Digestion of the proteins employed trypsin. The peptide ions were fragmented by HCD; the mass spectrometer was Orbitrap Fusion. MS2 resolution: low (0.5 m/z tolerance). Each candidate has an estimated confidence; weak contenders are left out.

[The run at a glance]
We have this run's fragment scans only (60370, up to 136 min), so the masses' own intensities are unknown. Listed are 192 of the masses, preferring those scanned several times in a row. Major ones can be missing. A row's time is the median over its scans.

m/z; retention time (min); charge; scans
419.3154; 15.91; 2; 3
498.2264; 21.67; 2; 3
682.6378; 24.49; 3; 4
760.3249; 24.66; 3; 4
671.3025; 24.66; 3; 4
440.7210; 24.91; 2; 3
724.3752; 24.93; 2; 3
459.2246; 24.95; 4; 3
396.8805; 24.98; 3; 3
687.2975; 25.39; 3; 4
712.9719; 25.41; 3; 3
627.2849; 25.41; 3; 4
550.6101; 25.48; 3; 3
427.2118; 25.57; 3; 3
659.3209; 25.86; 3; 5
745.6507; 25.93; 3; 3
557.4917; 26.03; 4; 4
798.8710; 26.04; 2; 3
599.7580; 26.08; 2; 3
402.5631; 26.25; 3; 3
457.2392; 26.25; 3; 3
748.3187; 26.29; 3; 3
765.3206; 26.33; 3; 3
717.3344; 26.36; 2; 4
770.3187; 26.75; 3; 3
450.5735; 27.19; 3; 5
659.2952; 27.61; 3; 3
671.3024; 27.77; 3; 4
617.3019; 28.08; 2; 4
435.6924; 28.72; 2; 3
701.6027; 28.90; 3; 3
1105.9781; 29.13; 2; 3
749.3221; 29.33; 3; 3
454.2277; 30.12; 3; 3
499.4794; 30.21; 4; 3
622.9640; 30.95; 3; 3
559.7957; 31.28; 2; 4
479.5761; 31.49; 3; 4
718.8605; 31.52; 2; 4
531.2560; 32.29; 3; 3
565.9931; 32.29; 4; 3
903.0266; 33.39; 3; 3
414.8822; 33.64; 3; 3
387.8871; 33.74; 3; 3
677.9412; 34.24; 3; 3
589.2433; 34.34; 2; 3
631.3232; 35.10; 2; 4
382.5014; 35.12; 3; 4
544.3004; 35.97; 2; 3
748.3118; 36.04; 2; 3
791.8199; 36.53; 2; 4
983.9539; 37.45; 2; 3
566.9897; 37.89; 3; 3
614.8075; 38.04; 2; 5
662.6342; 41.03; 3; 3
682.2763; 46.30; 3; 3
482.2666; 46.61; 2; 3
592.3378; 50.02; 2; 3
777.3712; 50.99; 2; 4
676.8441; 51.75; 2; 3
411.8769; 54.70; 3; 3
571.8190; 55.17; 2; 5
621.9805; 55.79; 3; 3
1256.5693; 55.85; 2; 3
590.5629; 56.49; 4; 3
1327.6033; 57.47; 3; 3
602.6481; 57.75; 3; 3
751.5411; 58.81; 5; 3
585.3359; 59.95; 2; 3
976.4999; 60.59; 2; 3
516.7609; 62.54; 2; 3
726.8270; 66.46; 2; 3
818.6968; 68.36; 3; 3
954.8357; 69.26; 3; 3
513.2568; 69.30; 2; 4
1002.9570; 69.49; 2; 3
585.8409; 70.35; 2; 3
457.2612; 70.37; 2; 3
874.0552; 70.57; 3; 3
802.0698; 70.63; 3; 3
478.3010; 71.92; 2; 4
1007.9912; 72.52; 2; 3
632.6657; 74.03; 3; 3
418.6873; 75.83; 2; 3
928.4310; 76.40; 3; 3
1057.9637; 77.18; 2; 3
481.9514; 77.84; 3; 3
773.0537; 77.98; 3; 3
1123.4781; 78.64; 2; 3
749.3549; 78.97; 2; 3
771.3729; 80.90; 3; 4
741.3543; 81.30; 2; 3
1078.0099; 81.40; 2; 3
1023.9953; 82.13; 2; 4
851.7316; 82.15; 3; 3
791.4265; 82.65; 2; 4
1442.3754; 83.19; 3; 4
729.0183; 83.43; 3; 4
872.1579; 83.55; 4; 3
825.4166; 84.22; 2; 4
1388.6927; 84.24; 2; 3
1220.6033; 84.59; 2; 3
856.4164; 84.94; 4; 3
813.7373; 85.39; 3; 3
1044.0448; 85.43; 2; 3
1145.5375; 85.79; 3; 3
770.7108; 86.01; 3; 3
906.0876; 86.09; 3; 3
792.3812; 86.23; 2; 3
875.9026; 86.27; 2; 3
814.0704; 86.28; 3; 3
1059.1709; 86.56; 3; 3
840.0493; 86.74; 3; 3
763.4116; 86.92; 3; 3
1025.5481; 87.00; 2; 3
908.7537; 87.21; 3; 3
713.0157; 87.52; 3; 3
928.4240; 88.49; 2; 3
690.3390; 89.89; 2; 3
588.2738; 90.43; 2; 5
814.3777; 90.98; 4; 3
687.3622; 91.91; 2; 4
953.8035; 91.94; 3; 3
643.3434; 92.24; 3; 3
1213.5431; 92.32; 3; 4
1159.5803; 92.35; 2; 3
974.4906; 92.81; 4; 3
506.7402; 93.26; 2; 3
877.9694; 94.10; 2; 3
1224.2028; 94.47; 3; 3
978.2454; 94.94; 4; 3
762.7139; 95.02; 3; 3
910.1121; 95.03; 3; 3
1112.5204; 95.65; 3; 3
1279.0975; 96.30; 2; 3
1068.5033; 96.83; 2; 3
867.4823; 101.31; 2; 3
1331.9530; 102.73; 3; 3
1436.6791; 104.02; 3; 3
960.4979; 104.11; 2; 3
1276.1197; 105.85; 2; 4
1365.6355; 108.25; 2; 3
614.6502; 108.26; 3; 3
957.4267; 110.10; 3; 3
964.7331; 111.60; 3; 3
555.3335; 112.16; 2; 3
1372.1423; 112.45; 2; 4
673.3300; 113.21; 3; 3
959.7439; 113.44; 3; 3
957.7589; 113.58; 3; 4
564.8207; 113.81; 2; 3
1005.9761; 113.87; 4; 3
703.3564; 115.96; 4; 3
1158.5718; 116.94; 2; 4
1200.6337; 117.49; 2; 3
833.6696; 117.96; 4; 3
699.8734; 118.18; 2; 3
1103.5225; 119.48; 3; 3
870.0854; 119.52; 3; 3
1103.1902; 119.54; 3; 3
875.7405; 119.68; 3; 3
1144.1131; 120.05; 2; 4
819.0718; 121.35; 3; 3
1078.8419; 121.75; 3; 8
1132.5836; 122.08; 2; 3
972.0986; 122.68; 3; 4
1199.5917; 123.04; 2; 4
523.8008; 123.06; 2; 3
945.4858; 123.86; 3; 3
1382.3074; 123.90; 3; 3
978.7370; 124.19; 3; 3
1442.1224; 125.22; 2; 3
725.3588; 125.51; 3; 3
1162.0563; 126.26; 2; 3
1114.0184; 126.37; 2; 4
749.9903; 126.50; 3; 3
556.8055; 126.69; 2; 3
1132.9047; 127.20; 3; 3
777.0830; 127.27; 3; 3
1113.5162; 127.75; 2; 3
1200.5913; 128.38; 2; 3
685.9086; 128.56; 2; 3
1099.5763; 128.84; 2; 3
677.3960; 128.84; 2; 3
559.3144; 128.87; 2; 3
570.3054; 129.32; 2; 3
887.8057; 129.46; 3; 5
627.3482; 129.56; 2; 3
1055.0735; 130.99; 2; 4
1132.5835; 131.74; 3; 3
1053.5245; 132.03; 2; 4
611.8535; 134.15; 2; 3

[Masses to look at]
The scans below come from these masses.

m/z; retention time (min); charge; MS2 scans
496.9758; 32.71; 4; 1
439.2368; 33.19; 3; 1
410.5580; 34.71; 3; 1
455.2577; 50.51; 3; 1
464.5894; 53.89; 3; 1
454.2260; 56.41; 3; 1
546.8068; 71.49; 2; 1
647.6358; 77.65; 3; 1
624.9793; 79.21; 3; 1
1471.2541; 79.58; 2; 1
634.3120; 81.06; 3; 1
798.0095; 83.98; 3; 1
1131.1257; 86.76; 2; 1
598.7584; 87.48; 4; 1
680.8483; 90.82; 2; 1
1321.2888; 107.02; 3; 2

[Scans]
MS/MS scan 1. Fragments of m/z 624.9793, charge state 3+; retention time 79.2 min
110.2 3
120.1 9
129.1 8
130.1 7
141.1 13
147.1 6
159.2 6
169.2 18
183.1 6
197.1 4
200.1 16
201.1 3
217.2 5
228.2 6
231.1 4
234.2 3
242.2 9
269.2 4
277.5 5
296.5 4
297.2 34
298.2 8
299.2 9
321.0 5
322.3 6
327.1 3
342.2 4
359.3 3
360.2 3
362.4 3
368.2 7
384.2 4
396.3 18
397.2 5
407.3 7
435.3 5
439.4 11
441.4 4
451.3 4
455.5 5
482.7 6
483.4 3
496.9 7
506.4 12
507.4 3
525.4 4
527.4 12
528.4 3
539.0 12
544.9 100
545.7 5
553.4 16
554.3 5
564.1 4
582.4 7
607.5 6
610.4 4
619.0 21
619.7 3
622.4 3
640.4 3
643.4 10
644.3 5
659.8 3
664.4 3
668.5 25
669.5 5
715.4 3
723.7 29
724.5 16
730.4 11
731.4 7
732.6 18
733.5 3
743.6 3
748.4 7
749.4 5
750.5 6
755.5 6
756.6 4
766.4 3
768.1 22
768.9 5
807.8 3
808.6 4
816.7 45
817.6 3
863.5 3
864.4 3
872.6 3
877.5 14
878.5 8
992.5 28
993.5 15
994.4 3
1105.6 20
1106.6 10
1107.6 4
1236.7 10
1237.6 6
Fragment annotation: [(147.1, "y1"), (234.2, "y2"), (435.3, "y4"), (506.4, "y5"), (643.4, "y6"), (730.4, "y7"), (877.5, "y8"), (439.4, "y8++"), (992.5, "y9"), (496.9, "y9++"), (1105.6, "y10"), (553.4, "y10++"), (1236.7, "y11"), (668.5, "y12++"), (732.6, "y13++"), (816.7, "y15++"), (544.9, "y15+++"), (242.2, "b3"), (217.2, "y2-NH3"), (750.5, "b8-H2O"), (768.1, "y14++ or b15-H2O++"), (120.1, "immonium F"), (507.4, "y5 isotope"), (644.3, "y6 isotope"), (878.5, "y8 isotope"), (993.5, "y9 isotope"), (1106.6, "y10 isotope"), (1237.6, "y11 isotope")]
Matches:
  AGLPAQVMIDFSHANSSK, probability 0.85
  AGLAPQVMIDFSHANSSK, probability 0.15
The evidence is split between these peptides.

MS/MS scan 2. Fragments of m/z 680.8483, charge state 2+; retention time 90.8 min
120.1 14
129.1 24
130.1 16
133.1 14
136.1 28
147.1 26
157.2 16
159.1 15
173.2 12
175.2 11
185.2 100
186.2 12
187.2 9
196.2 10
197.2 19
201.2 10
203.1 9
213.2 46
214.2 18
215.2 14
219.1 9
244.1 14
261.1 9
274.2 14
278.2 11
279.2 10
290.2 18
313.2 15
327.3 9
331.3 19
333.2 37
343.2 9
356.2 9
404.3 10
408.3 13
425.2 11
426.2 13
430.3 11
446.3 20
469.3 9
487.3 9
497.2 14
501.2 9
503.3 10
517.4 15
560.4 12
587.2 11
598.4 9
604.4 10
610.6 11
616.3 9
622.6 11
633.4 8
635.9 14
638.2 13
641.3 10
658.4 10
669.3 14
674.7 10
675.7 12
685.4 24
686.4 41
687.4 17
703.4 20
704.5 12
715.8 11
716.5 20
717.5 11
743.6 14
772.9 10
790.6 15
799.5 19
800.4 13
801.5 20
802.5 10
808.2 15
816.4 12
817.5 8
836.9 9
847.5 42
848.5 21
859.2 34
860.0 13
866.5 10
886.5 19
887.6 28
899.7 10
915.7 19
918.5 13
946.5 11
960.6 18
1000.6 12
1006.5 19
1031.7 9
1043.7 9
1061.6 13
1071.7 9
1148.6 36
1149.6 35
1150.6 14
Fragment annotation: [(147.1, "y1"), (333.2, "y2"), (446.3, "y3"), (517.4, "y4"), (703.4, "y5"), (946.5, "y7"), (1061.6, "y8"), (1148.6, "y9"), (213.2, "b2"), (658.4, "b6"), (129.1, "y1-H2O"), (686.4, "y5-NH3"), (641.3, "b6-NH3"), (185.2, "a2"), (159.1, "immonium W"), (687.4, "y5-NH3 isotope"), (704.5, "y5 isotope")]
Matches:
  VLSDNEWAIWK, probability 0.99

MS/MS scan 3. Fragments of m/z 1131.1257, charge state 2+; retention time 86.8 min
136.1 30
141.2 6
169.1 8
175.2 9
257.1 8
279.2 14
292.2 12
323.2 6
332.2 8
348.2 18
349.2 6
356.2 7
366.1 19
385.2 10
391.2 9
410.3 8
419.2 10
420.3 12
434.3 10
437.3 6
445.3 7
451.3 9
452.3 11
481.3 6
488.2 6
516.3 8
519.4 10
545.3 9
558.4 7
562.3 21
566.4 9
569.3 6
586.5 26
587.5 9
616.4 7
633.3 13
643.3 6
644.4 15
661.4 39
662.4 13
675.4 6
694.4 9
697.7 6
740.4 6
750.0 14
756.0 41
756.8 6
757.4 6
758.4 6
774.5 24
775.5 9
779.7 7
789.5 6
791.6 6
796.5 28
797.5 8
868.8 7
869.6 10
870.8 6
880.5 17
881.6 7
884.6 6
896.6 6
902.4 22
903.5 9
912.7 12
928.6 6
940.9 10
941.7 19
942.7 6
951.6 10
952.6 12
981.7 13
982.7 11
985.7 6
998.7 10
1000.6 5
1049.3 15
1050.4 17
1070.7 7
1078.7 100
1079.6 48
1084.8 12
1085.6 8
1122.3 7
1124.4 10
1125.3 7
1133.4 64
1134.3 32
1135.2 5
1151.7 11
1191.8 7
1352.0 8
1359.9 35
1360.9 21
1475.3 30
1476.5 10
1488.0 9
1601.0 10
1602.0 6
Fragment annotation: [(175.2, "y1"), (586.5, "y6"), (796.5, "y8"), (1078.7, "y11"), (1191.8, "y12"), (1359.9, "y14"), (1488.0, "y15"), (1601.0, "y16"), (434.3, "b4"), (562.3, "b5"), (661.4, "b6"), (774.5, "b7"), (902.4, "b8"), (1070.7, "b10"), (257.1, "y2-NH3"), (569.3, "y6-NH3"), (545.3, "b5-NH3"), (643.3, "b6-H2O"), (644.4, "b6-NH3"), (757.4, "b7-NH3"), (884.6, "b8-H2O"), (633.3, "a6"), (981.7, "y10 or b9-H2O"), (1122.3, "parent-H2O++"), (136.1, "immonium Y"), (587.5, "y6 isotope"), (662.4, "b6 isotope"), (775.5, "b7 isotope"), (797.5, "y8 isotope"), (903.5, "b8 isotope"), (1079.6, "y11 isotope"), (1360.9, "y14 isotope"), (1602.0, "y16 isotope")]
Matches:
  AAYQQVIQPALPGQPLPGASVR, probability 0.99

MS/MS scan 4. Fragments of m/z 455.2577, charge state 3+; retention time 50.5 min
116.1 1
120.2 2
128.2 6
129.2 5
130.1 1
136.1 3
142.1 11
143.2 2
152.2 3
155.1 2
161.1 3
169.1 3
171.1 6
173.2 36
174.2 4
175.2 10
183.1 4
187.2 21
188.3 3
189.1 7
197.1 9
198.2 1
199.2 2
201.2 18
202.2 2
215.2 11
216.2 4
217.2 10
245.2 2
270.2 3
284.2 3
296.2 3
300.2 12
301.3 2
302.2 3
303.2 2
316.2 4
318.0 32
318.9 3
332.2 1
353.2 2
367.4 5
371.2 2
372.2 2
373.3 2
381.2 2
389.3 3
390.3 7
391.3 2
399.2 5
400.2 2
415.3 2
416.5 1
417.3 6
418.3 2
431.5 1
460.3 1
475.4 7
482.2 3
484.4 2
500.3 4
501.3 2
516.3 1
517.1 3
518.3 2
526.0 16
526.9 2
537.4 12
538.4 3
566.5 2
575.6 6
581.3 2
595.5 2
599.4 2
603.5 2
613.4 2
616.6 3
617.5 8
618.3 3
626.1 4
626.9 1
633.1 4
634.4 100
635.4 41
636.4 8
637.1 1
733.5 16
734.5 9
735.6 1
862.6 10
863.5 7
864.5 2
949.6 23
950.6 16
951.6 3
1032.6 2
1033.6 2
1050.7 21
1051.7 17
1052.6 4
Fragment annotation: [(175.2, "y1"), (152.2, "y2++"), (390.3, "y3"), (537.4, "y4"), (634.4, "y5"), (318.0, "y5++"), (733.5, "y6"), (367.4, "y6++"), (862.6, "y7"), (949.6, "y8"), (475.4, "y8++"), (1050.7, "y9"), (526.0, "y9++"), (575.6, "y10++"), (626.1, "y11++"), (215.2, "b2"), (316.2, "b6++"), (595.5, "b11++"), (373.3, "y3-NH3"), (197.1, "b2-H2O"), (484.4, "b5-H2O"), (613.4, "b6-H2O"), (187.2, "a2"), (391.3, "y3 isotope"), (538.4, "y4 isotope"), (635.4, "y5 isotope"), (734.5, "y6 isotope"), (863.5, "y7 isotope"), (950.6, "y8 isotope"), (1051.7, "y9 isotope")]
Matches:
  ITVTSEVPFSKR, probability 0.99

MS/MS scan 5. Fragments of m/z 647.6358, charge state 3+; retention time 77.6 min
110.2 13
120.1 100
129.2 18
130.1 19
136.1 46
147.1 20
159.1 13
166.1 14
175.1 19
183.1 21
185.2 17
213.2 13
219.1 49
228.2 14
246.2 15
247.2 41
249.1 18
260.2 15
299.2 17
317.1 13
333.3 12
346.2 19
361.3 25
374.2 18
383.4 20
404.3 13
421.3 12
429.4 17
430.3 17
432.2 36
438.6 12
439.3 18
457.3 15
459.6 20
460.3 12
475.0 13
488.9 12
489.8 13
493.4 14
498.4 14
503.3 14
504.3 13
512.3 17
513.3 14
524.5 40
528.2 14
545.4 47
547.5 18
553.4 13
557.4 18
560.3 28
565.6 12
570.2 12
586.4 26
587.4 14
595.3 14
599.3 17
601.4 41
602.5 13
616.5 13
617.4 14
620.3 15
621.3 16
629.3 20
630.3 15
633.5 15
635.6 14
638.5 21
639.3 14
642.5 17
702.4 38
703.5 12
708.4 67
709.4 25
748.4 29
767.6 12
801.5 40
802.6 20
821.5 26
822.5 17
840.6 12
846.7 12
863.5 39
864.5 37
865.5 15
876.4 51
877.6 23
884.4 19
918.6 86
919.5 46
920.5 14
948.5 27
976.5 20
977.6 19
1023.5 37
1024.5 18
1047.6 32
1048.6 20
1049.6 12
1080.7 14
Fragment annotation: [(175.1, "y1"), (361.3, "y3"), (432.2, "y4"), (545.4, "y5"), (708.4, "y6"), (821.5, "y7"), (918.6, "y8"), (457.3, "b4"), (620.3, "b5"), (748.4, "b6"), (876.4, "b7"), (1023.5, "b8"), (512.3, "b8++"), (617.4, "b10++"), (110.2, "immonium H"), (120.1, "immonium F"), (136.1, "immonium Y"), (709.4, "y6 isotope"), (822.5, "y7 isotope"), (877.6, "b7 isotope"), (919.5, "y8 isotope"), (1024.5, "b8 isotope")]
Matches:
  TCDHYQQFPLYLAGER, probability 0.90

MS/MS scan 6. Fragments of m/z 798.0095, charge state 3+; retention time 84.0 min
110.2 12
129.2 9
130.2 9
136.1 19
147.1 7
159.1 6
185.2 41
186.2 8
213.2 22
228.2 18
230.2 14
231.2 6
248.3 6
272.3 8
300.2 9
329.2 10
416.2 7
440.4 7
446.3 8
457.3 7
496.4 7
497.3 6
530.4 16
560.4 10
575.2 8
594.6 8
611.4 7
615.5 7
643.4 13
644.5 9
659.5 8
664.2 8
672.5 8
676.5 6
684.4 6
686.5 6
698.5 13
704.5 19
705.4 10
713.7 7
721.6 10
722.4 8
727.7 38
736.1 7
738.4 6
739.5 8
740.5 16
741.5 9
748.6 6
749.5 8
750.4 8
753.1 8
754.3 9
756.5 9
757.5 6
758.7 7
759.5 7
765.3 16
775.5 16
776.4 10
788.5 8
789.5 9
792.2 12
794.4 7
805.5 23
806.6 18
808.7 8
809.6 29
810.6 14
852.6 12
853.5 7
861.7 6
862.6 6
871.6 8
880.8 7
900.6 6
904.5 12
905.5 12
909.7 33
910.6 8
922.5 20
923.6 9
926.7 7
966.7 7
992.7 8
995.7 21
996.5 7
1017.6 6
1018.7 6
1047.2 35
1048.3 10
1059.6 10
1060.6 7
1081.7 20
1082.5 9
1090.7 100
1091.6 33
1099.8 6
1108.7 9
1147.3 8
Fragment annotation: [(446.3, "y4"), (704.5, "y6"), (775.5, "y7"), (922.5, "y8"), (1059.6, "y9"), (530.4, "y9++"), (740.5, "y13++"), (852.6, "y15++"), (995.7, "y19++"), (664.2, "y19+++"), (1047.2, "y20++"), (698.5, "y20+++"), (1090.7, "y21++"), (727.7, "y21+++"), (1147.3, "y22++"), (765.3, "y22+++"), (213.2, "b2"), (300.2, "b3"), (457.3, "b10++"), (809.6, "b16++"), (904.5, "y8-H2O"), (905.5, "y8-NH3"), (185.2, "a2"), (272.3, "a3"), (909.7, "y17++ or b18++"), (792.2, "parent-H2O+++"), (110.2, "immonium H"), (705.4, "y6 isotope"), (923.6, "y8 isotope"), (1060.6, "y9 isotope")]
Matches:
  VLSCGN[+0.9840]GGSHCDAMHFAEELTGR, probability 0.85

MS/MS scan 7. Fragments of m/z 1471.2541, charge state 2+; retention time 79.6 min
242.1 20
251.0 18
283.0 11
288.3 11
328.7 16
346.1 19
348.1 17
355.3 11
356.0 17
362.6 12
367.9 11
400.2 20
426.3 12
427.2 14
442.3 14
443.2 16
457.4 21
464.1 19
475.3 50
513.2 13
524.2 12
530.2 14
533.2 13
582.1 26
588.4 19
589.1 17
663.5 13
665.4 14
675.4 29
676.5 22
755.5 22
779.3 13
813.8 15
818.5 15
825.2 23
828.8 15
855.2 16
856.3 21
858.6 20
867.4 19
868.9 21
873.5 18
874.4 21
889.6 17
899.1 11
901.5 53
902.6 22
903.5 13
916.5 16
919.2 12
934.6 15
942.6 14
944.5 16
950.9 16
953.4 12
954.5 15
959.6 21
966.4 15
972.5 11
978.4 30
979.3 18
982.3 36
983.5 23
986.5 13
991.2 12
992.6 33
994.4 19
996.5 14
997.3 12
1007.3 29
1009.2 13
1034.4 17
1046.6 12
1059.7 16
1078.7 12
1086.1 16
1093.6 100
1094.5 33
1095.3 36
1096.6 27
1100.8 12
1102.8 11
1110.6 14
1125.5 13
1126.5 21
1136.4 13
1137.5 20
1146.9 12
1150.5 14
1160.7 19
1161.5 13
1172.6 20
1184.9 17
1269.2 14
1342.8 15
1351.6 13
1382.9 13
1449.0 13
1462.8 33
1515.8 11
Fragment annotation: [(346.1, "y3"), (475.3, "y4"), (588.4, "y5"), (675.4, "y6"), (901.5, "y8"), (1059.7, "y10"), (1160.7, "y11"), (242.1, "b2"), (355.3, "b3"), (426.3, "b4"), (513.2, "b5"), (873.5, "b9"), (986.5, "b10"), (1351.6, "b13-NH3"), (902.6, "y8 isotope")]
Matches:
  IQIASESSGIPERPCVLTGTPESIEQAK picked at isotope +1, probability 0.90

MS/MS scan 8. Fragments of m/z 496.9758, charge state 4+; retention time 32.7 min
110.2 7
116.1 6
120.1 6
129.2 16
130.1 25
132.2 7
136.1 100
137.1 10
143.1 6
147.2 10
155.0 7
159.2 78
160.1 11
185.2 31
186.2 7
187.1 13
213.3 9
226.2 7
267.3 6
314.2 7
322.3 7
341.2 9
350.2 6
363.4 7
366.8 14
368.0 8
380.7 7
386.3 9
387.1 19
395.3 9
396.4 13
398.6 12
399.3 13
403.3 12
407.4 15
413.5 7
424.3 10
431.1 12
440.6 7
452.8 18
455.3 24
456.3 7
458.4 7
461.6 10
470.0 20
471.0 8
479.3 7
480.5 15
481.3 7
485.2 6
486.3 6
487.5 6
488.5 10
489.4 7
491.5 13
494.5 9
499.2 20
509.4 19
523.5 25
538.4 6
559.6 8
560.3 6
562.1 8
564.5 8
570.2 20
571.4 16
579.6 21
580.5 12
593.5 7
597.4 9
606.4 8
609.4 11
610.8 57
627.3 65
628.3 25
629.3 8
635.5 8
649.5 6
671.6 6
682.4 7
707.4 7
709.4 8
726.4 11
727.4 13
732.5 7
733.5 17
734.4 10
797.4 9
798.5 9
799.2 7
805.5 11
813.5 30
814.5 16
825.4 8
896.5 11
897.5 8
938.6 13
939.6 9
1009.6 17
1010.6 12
Fragment annotation: [(147.2, "y1"), (341.2, "y3"), (455.3, "y5"), (570.2, "y6"), (627.3, "y7"), (813.5, "y8"), (407.4, "y8++"), (213.3, "b2"), (479.3, "b4"), (709.4, "b6"), (938.6, "b8"), (470.0, "b8++"), (1009.6, "b9"), (129.2, "y1-H2O"), (130.1, "y1-NH3"), (187.1, "y2-NH3"), (805.5, "b7-H2O"), (185.2, "a2"), (110.2, "immonium H"), (136.1, "immonium Y"), (159.2, "immonium W"), (456.3, "y5 isotope"), (628.3, "y7 isotope"), (814.5, "y8 isotope"), (939.6, "b8 isotope"), (1010.6, "b9 isotope")]
Matches:
  LVEHTENDAYWGDGGHGK, probability 0.99

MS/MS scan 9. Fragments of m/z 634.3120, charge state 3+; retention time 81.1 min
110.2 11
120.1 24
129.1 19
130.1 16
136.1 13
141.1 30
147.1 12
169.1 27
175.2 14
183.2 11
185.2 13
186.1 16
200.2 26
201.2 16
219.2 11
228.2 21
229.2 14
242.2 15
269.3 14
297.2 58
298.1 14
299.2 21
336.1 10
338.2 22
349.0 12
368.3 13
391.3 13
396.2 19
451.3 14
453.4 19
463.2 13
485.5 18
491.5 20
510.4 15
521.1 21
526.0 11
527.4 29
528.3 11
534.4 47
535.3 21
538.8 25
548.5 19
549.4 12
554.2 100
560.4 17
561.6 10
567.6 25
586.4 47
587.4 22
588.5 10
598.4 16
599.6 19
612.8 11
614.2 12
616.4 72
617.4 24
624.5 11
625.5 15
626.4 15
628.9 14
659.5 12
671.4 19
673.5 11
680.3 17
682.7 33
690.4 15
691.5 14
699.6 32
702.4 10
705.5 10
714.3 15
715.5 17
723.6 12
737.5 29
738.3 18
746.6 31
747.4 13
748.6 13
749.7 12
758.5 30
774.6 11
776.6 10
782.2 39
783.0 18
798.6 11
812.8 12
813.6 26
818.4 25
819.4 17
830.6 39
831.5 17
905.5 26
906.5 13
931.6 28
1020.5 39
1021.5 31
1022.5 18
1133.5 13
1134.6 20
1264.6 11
Fragment annotation: [(147.1, "y1"), (463.2, "y4"), (534.4, "y5"), (671.4, "y6"), (758.5, "y7"), (905.5, "y8"), (1020.5, "y9"), (1133.5, "y10"), (567.6, "y10++"), (1264.6, "y11"), (682.7, "y12++"), (746.6, "y13++"), (782.2, "y14++"), (830.6, "y15++"), (554.2, "y15+++"), (242.2, "b3"), (129.1, "b2 or y1-H2O"), (110.2, "immonium H"), (120.1, "immonium F"), (535.3, "y5 isotope"), (906.5, "y8 isotope"), (1021.5, "y9 isotope")]
Matches:
  AGLPAQVMIDFSHANSS(fo)K, probability 0.45
  AGLPAQVMIDFSHANS(fo)SK, probability 0.45
Same sequence; the site is what is uncertain.

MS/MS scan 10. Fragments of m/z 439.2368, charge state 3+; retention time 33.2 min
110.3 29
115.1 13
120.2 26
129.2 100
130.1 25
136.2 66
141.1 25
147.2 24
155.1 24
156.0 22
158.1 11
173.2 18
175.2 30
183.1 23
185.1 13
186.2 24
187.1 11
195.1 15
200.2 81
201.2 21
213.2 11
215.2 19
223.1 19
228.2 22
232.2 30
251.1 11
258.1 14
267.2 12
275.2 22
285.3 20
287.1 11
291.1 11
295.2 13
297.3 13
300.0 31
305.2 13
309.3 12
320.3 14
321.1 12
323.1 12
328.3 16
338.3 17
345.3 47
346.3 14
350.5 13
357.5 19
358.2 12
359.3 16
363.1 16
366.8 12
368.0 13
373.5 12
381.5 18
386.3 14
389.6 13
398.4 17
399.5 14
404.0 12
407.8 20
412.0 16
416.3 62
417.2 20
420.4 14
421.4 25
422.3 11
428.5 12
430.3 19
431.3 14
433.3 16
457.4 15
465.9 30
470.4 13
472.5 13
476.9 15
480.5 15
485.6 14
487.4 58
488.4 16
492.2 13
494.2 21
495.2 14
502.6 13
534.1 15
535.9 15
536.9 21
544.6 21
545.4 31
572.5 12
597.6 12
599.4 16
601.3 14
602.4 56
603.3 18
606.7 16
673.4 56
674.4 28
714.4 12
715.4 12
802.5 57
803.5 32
Fragment annotation: [(175.2, "y1"), (232.2, "y2"), (345.3, "y3"), (416.3, "y4"), (487.4, "y5"), (602.4, "y6"), (673.4, "y7"), (802.5, "y8"), (465.9, "y9++"), (228.2, "b2"), (386.3, "b4"), (714.4, "b7"), (215.2, "y2-NH3"), (200.2, "a2"), (328.3, "y3-NH3 or y7-H2O++"), (417.2, "y4 isotope"), (488.4, "y5 isotope"), (603.3, "y6 isotope"), (674.4, "y7 isotope"), (803.5, "y8 isotope")]
Matches:
  NLTGKEADAALGR, probability 0.99

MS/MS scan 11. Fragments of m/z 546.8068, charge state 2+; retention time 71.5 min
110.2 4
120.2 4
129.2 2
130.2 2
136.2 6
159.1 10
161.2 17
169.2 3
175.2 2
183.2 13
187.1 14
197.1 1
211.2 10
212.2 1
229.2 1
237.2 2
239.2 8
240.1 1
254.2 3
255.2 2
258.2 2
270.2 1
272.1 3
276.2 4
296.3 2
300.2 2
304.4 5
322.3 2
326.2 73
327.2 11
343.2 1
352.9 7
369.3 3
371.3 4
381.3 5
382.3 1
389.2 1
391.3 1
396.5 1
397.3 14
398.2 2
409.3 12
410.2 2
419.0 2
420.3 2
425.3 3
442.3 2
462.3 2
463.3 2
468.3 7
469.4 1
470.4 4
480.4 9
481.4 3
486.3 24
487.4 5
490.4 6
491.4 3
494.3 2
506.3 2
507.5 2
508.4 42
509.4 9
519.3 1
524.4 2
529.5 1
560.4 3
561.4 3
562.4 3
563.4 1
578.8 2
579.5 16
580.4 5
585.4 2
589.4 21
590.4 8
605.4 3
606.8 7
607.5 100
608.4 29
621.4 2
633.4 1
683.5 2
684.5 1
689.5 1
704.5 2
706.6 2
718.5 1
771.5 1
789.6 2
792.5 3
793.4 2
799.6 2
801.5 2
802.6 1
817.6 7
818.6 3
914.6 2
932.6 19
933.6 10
Fragment annotation: [(161.2, "y2"), (276.2, "y3"), (486.3, "y5"), (239.2, "b2"), (296.3, "b3"), (409.3, "b4"), (508.4, "b5"), (607.5, "b6"), (704.5, "b7"), (817.6, "b8"), (932.6, "b9"), (258.2, "y3-H2O"), (371.3, "y4-H2O"), (468.3, "y5-H2O"), (490.4, "b5-H2O"), (589.4, "b6-H2O"), (211.2, "a2"), (381.3, "a4"), (480.4, "a5"), (579.5, "a6"), (410.2, "b4 isotope"), (469.4, "y5-H2O isotope"), (487.4, "y5 isotope"), (509.4, "b5 isotope"), (590.4, "b6-H2O isotope"), (608.4, "b6 isotope"), (818.6, "b8 isotope"), (933.6, "b9 isotope")]
Matches:
  HTGLVVPLDAA, probability 0.99

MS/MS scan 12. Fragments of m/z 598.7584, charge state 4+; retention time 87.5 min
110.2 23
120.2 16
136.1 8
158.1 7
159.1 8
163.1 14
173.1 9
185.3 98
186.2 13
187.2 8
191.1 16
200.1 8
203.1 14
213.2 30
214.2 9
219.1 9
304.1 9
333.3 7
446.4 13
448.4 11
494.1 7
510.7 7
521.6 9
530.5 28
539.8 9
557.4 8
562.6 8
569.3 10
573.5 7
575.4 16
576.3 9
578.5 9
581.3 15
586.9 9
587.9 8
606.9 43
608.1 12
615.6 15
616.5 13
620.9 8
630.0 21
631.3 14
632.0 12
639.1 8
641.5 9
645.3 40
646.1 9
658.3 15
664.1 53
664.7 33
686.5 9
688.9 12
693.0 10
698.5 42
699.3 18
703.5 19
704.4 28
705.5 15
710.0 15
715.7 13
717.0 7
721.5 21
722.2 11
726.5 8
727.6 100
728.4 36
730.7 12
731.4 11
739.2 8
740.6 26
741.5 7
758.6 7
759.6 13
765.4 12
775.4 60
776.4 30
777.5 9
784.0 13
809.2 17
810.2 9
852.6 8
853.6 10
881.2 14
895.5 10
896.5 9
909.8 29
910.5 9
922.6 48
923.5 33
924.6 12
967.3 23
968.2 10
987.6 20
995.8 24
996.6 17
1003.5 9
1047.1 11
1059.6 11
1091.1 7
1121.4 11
The same neutral mass as scan 6, at another charge, but 3 min later. The peaks in common include scan 6's y9, y13++, y15++, y19++, y19+++, y20++, y20+++ and y21+++.
Fragment annotation: [(333.3, "y3"), (446.4, "y4"), (575.4, "y5"), (704.4, "y6"), (775.4, "y7"), (922.6, "y8"), (1059.6, "y9"), (631.3, "y11++"), (688.9, "y12++"), (740.6, "y13++"), (494.1, "y13+++"), (852.6, "y15++"), (881.2, "y16++"), (645.3, "y18+++"), (995.8, "y19++"), (664.1, "y19+++"), (1047.1, "y20++"), (698.5, "y20+++"), (727.6, "y21+++"), (213.2, "b2"), (158.1, "y1-NH3"), (185.3, "a2"), (606.9, "y17+++ or b18+++"), (809.2, "y14++ or b16++"), (909.8, "y17++ or b18++"), (110.2, "immonium H"), (120.2, "immonium F"), (705.5, "y6 isotope"), (923.5, "y8 isotope")]
Matches:
  VLSCGN[+0.9840]GGSHCDAMHFAEELTGR, probability 0.65

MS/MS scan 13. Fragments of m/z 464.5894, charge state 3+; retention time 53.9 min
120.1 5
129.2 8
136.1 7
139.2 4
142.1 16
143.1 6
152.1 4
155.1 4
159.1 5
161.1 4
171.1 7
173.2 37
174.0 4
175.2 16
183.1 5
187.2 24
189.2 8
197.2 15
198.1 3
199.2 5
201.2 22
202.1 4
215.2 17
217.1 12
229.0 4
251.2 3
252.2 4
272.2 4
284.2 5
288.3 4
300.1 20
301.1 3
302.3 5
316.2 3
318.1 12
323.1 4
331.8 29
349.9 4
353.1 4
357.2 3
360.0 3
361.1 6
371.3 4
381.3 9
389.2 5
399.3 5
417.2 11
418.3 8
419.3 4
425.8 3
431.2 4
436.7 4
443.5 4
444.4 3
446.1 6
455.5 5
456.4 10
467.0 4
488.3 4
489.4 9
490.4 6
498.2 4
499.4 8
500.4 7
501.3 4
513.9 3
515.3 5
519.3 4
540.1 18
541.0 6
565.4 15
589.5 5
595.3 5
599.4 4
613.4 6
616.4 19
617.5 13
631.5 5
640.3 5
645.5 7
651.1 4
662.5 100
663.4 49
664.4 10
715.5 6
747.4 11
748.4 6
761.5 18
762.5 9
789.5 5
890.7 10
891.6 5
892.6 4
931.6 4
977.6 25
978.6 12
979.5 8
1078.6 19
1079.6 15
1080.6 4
Compared with scan 4, the neutral mass is about 28.00 Da heavier. Shared peaks include that scan's b2 and y1. Shifted by that mass, divided by the ion's charge: that scan's y3 to 418.3, y4 to 565.4, y5 to 662.5, y5++ to 331.8, y6 to 761.5.
Fragment annotation: [(175.2, "y1"), (418.3, "y3"), (565.4, "y4"), (662.5, "y5"), (331.8, "y5++"), (761.5, "y6"), (381.3, "y6++"), (977.6, "y8"), (489.4, "y8++"), (1078.6, "y9"), (540.1, "y9++"), (589.5, "y10++"), (215.2, "b2"), (197.2, "b2-H2O"), (187.2, "a2"), (120.1, "immonium F"), (663.4, "y5 isotope"), (762.5, "y6 isotope"), (978.6, "y8 isotope"), (1079.6, "y9 isotope")]
Matches:
  ITVTSEVPFS(fo)KR, probability 0.90

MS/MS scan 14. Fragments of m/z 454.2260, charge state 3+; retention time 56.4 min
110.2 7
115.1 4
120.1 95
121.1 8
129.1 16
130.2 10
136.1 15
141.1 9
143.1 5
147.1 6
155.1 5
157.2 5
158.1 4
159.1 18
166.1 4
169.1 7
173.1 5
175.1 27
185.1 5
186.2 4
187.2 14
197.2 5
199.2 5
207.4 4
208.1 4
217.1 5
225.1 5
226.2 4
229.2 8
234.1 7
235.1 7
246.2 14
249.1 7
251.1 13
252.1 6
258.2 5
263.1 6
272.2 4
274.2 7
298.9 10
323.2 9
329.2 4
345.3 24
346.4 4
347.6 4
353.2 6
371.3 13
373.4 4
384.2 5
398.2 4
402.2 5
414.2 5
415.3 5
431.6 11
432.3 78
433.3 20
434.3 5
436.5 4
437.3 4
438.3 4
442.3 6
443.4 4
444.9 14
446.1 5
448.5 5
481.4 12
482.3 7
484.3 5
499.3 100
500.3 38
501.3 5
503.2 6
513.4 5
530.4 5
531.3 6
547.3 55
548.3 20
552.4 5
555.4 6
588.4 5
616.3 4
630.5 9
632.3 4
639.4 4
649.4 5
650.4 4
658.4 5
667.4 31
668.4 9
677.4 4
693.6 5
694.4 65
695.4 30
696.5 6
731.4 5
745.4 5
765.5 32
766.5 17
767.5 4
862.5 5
Fragment annotation: [(175.1, "y1"), (246.2, "y2"), (432.3, "y3"), (547.3, "y4"), (694.4, "y5"), (765.5, "y6"), (862.5, "y7"), (345.3, "b3"), (442.3, "b4"), (499.3, "b5"), (298.9, "b6++"), (667.4, "b7"), (481.4, "b5-H2O"), (120.1, "immonium F"), (159.1, "immonium W"), (433.3, "y3 isotope"), (500.3, "b5 isotope"), (548.3, "y4 isotope"), (668.4, "b7 isotope"), (695.4, "y5 isotope"), (766.5, "y6 isotope")]
Matches:
  KTDPGPAFDWAR, probability 0.99

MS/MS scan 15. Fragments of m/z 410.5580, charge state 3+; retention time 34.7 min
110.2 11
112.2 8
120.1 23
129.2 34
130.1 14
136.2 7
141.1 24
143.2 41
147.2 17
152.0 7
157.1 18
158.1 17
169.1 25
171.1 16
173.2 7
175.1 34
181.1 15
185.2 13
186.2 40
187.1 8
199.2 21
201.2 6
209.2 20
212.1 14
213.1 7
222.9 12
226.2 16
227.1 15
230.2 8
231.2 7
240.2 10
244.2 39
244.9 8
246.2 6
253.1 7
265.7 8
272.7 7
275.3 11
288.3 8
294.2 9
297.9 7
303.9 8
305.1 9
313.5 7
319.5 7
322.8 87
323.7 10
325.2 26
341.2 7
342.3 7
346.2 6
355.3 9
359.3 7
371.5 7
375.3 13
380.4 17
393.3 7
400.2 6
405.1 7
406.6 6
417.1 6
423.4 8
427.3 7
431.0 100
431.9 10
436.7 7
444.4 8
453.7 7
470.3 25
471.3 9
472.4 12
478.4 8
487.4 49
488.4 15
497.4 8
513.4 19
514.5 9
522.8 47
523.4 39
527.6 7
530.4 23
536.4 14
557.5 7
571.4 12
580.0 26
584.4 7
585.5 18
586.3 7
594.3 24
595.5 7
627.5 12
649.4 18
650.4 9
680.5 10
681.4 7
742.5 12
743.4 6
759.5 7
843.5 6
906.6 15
Fragment annotation: [(175.1, "y1"), (444.4, "y3"), (222.9, "y3++"), (322.8, "y5++"), (759.5, "y6"), (380.4, "y6++"), (431.0, "y7++"), (487.4, "y8++"), (522.8, "y9++"), (580.0, "y10++"), (186.2, "b2"), (129.2, "b3++"), (427.3, "y3-NH3"), (169.1, "b2-NH3"), (240.2, "b3-NH3")]
Matches:
  ANALTDAELRR, probability 0.99

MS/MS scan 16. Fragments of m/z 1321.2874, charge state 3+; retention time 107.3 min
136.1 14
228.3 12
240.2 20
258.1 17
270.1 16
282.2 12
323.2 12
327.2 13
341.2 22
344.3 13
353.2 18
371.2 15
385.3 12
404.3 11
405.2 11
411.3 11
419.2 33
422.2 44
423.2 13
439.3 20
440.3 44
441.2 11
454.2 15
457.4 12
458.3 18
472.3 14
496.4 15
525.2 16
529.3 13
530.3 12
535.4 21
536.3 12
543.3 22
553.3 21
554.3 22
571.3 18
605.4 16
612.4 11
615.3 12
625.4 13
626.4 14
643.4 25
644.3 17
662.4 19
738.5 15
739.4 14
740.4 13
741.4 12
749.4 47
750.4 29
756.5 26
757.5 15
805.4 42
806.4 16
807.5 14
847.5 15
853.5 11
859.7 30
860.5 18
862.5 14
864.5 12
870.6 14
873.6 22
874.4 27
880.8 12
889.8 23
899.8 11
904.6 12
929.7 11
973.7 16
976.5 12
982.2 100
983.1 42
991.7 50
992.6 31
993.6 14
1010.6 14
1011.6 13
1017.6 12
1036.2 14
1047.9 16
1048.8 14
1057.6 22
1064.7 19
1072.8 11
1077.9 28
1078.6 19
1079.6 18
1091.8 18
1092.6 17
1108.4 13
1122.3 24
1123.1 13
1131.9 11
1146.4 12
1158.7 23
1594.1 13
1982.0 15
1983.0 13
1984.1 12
Fragment annotation: [(422.2, "y4"), (535.4, "y5"), (371.2, "b4"), (404.3, "y4-H2O"), (405.2, "y4-NH3"), (353.2, "b4-H2O"), (136.1, "immonium Y"), (423.2, "y4 isotope")]
Matches:
  AEAVITGVCETDFSGYPDCRDEFVKALN[+0.9840]HAVSLGM[+15.9949]AK picked at isotope +1, probability 0.30

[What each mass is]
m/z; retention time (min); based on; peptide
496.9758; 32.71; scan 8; LVEHTENDAYWGDGGHGK
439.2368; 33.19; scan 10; NLTGKEADAALGR
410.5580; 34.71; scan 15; ANALTDAELRR
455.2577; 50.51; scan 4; ITVTSEVPFSKR
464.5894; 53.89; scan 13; ITVTSEVPFS(fo)KR
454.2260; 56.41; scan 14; KTDPGPAFDWAR
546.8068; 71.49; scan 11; HTGLVVPLDAA
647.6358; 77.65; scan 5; TCDHYQQFPLYLAGER
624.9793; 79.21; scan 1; AGLPAQVMIDFSHANSSK
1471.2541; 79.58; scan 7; IQIASESSGIPERPCVLTGTPESIEQAK picked at isotope +1
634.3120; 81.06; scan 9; AGLPAQVMIDFSHANSS(fo)K (site uncertain)
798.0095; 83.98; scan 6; VLSCGN[+0.9840]GGSHCDAMHFAEELTGR
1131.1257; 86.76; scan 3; AAYQQVIQPALPGQPLPGASVR
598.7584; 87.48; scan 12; VLSCGN[+0.9840]GGSHCDAMHFAEELTGR (uncertain)
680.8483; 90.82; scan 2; VLSDNEWAIWK
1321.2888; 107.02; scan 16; AEAVITGVCETDFSGYPDCRDEFVKALN[+0.9840]HAVSLGM[+15.9949]AK picked at isotope +1 (only a guess)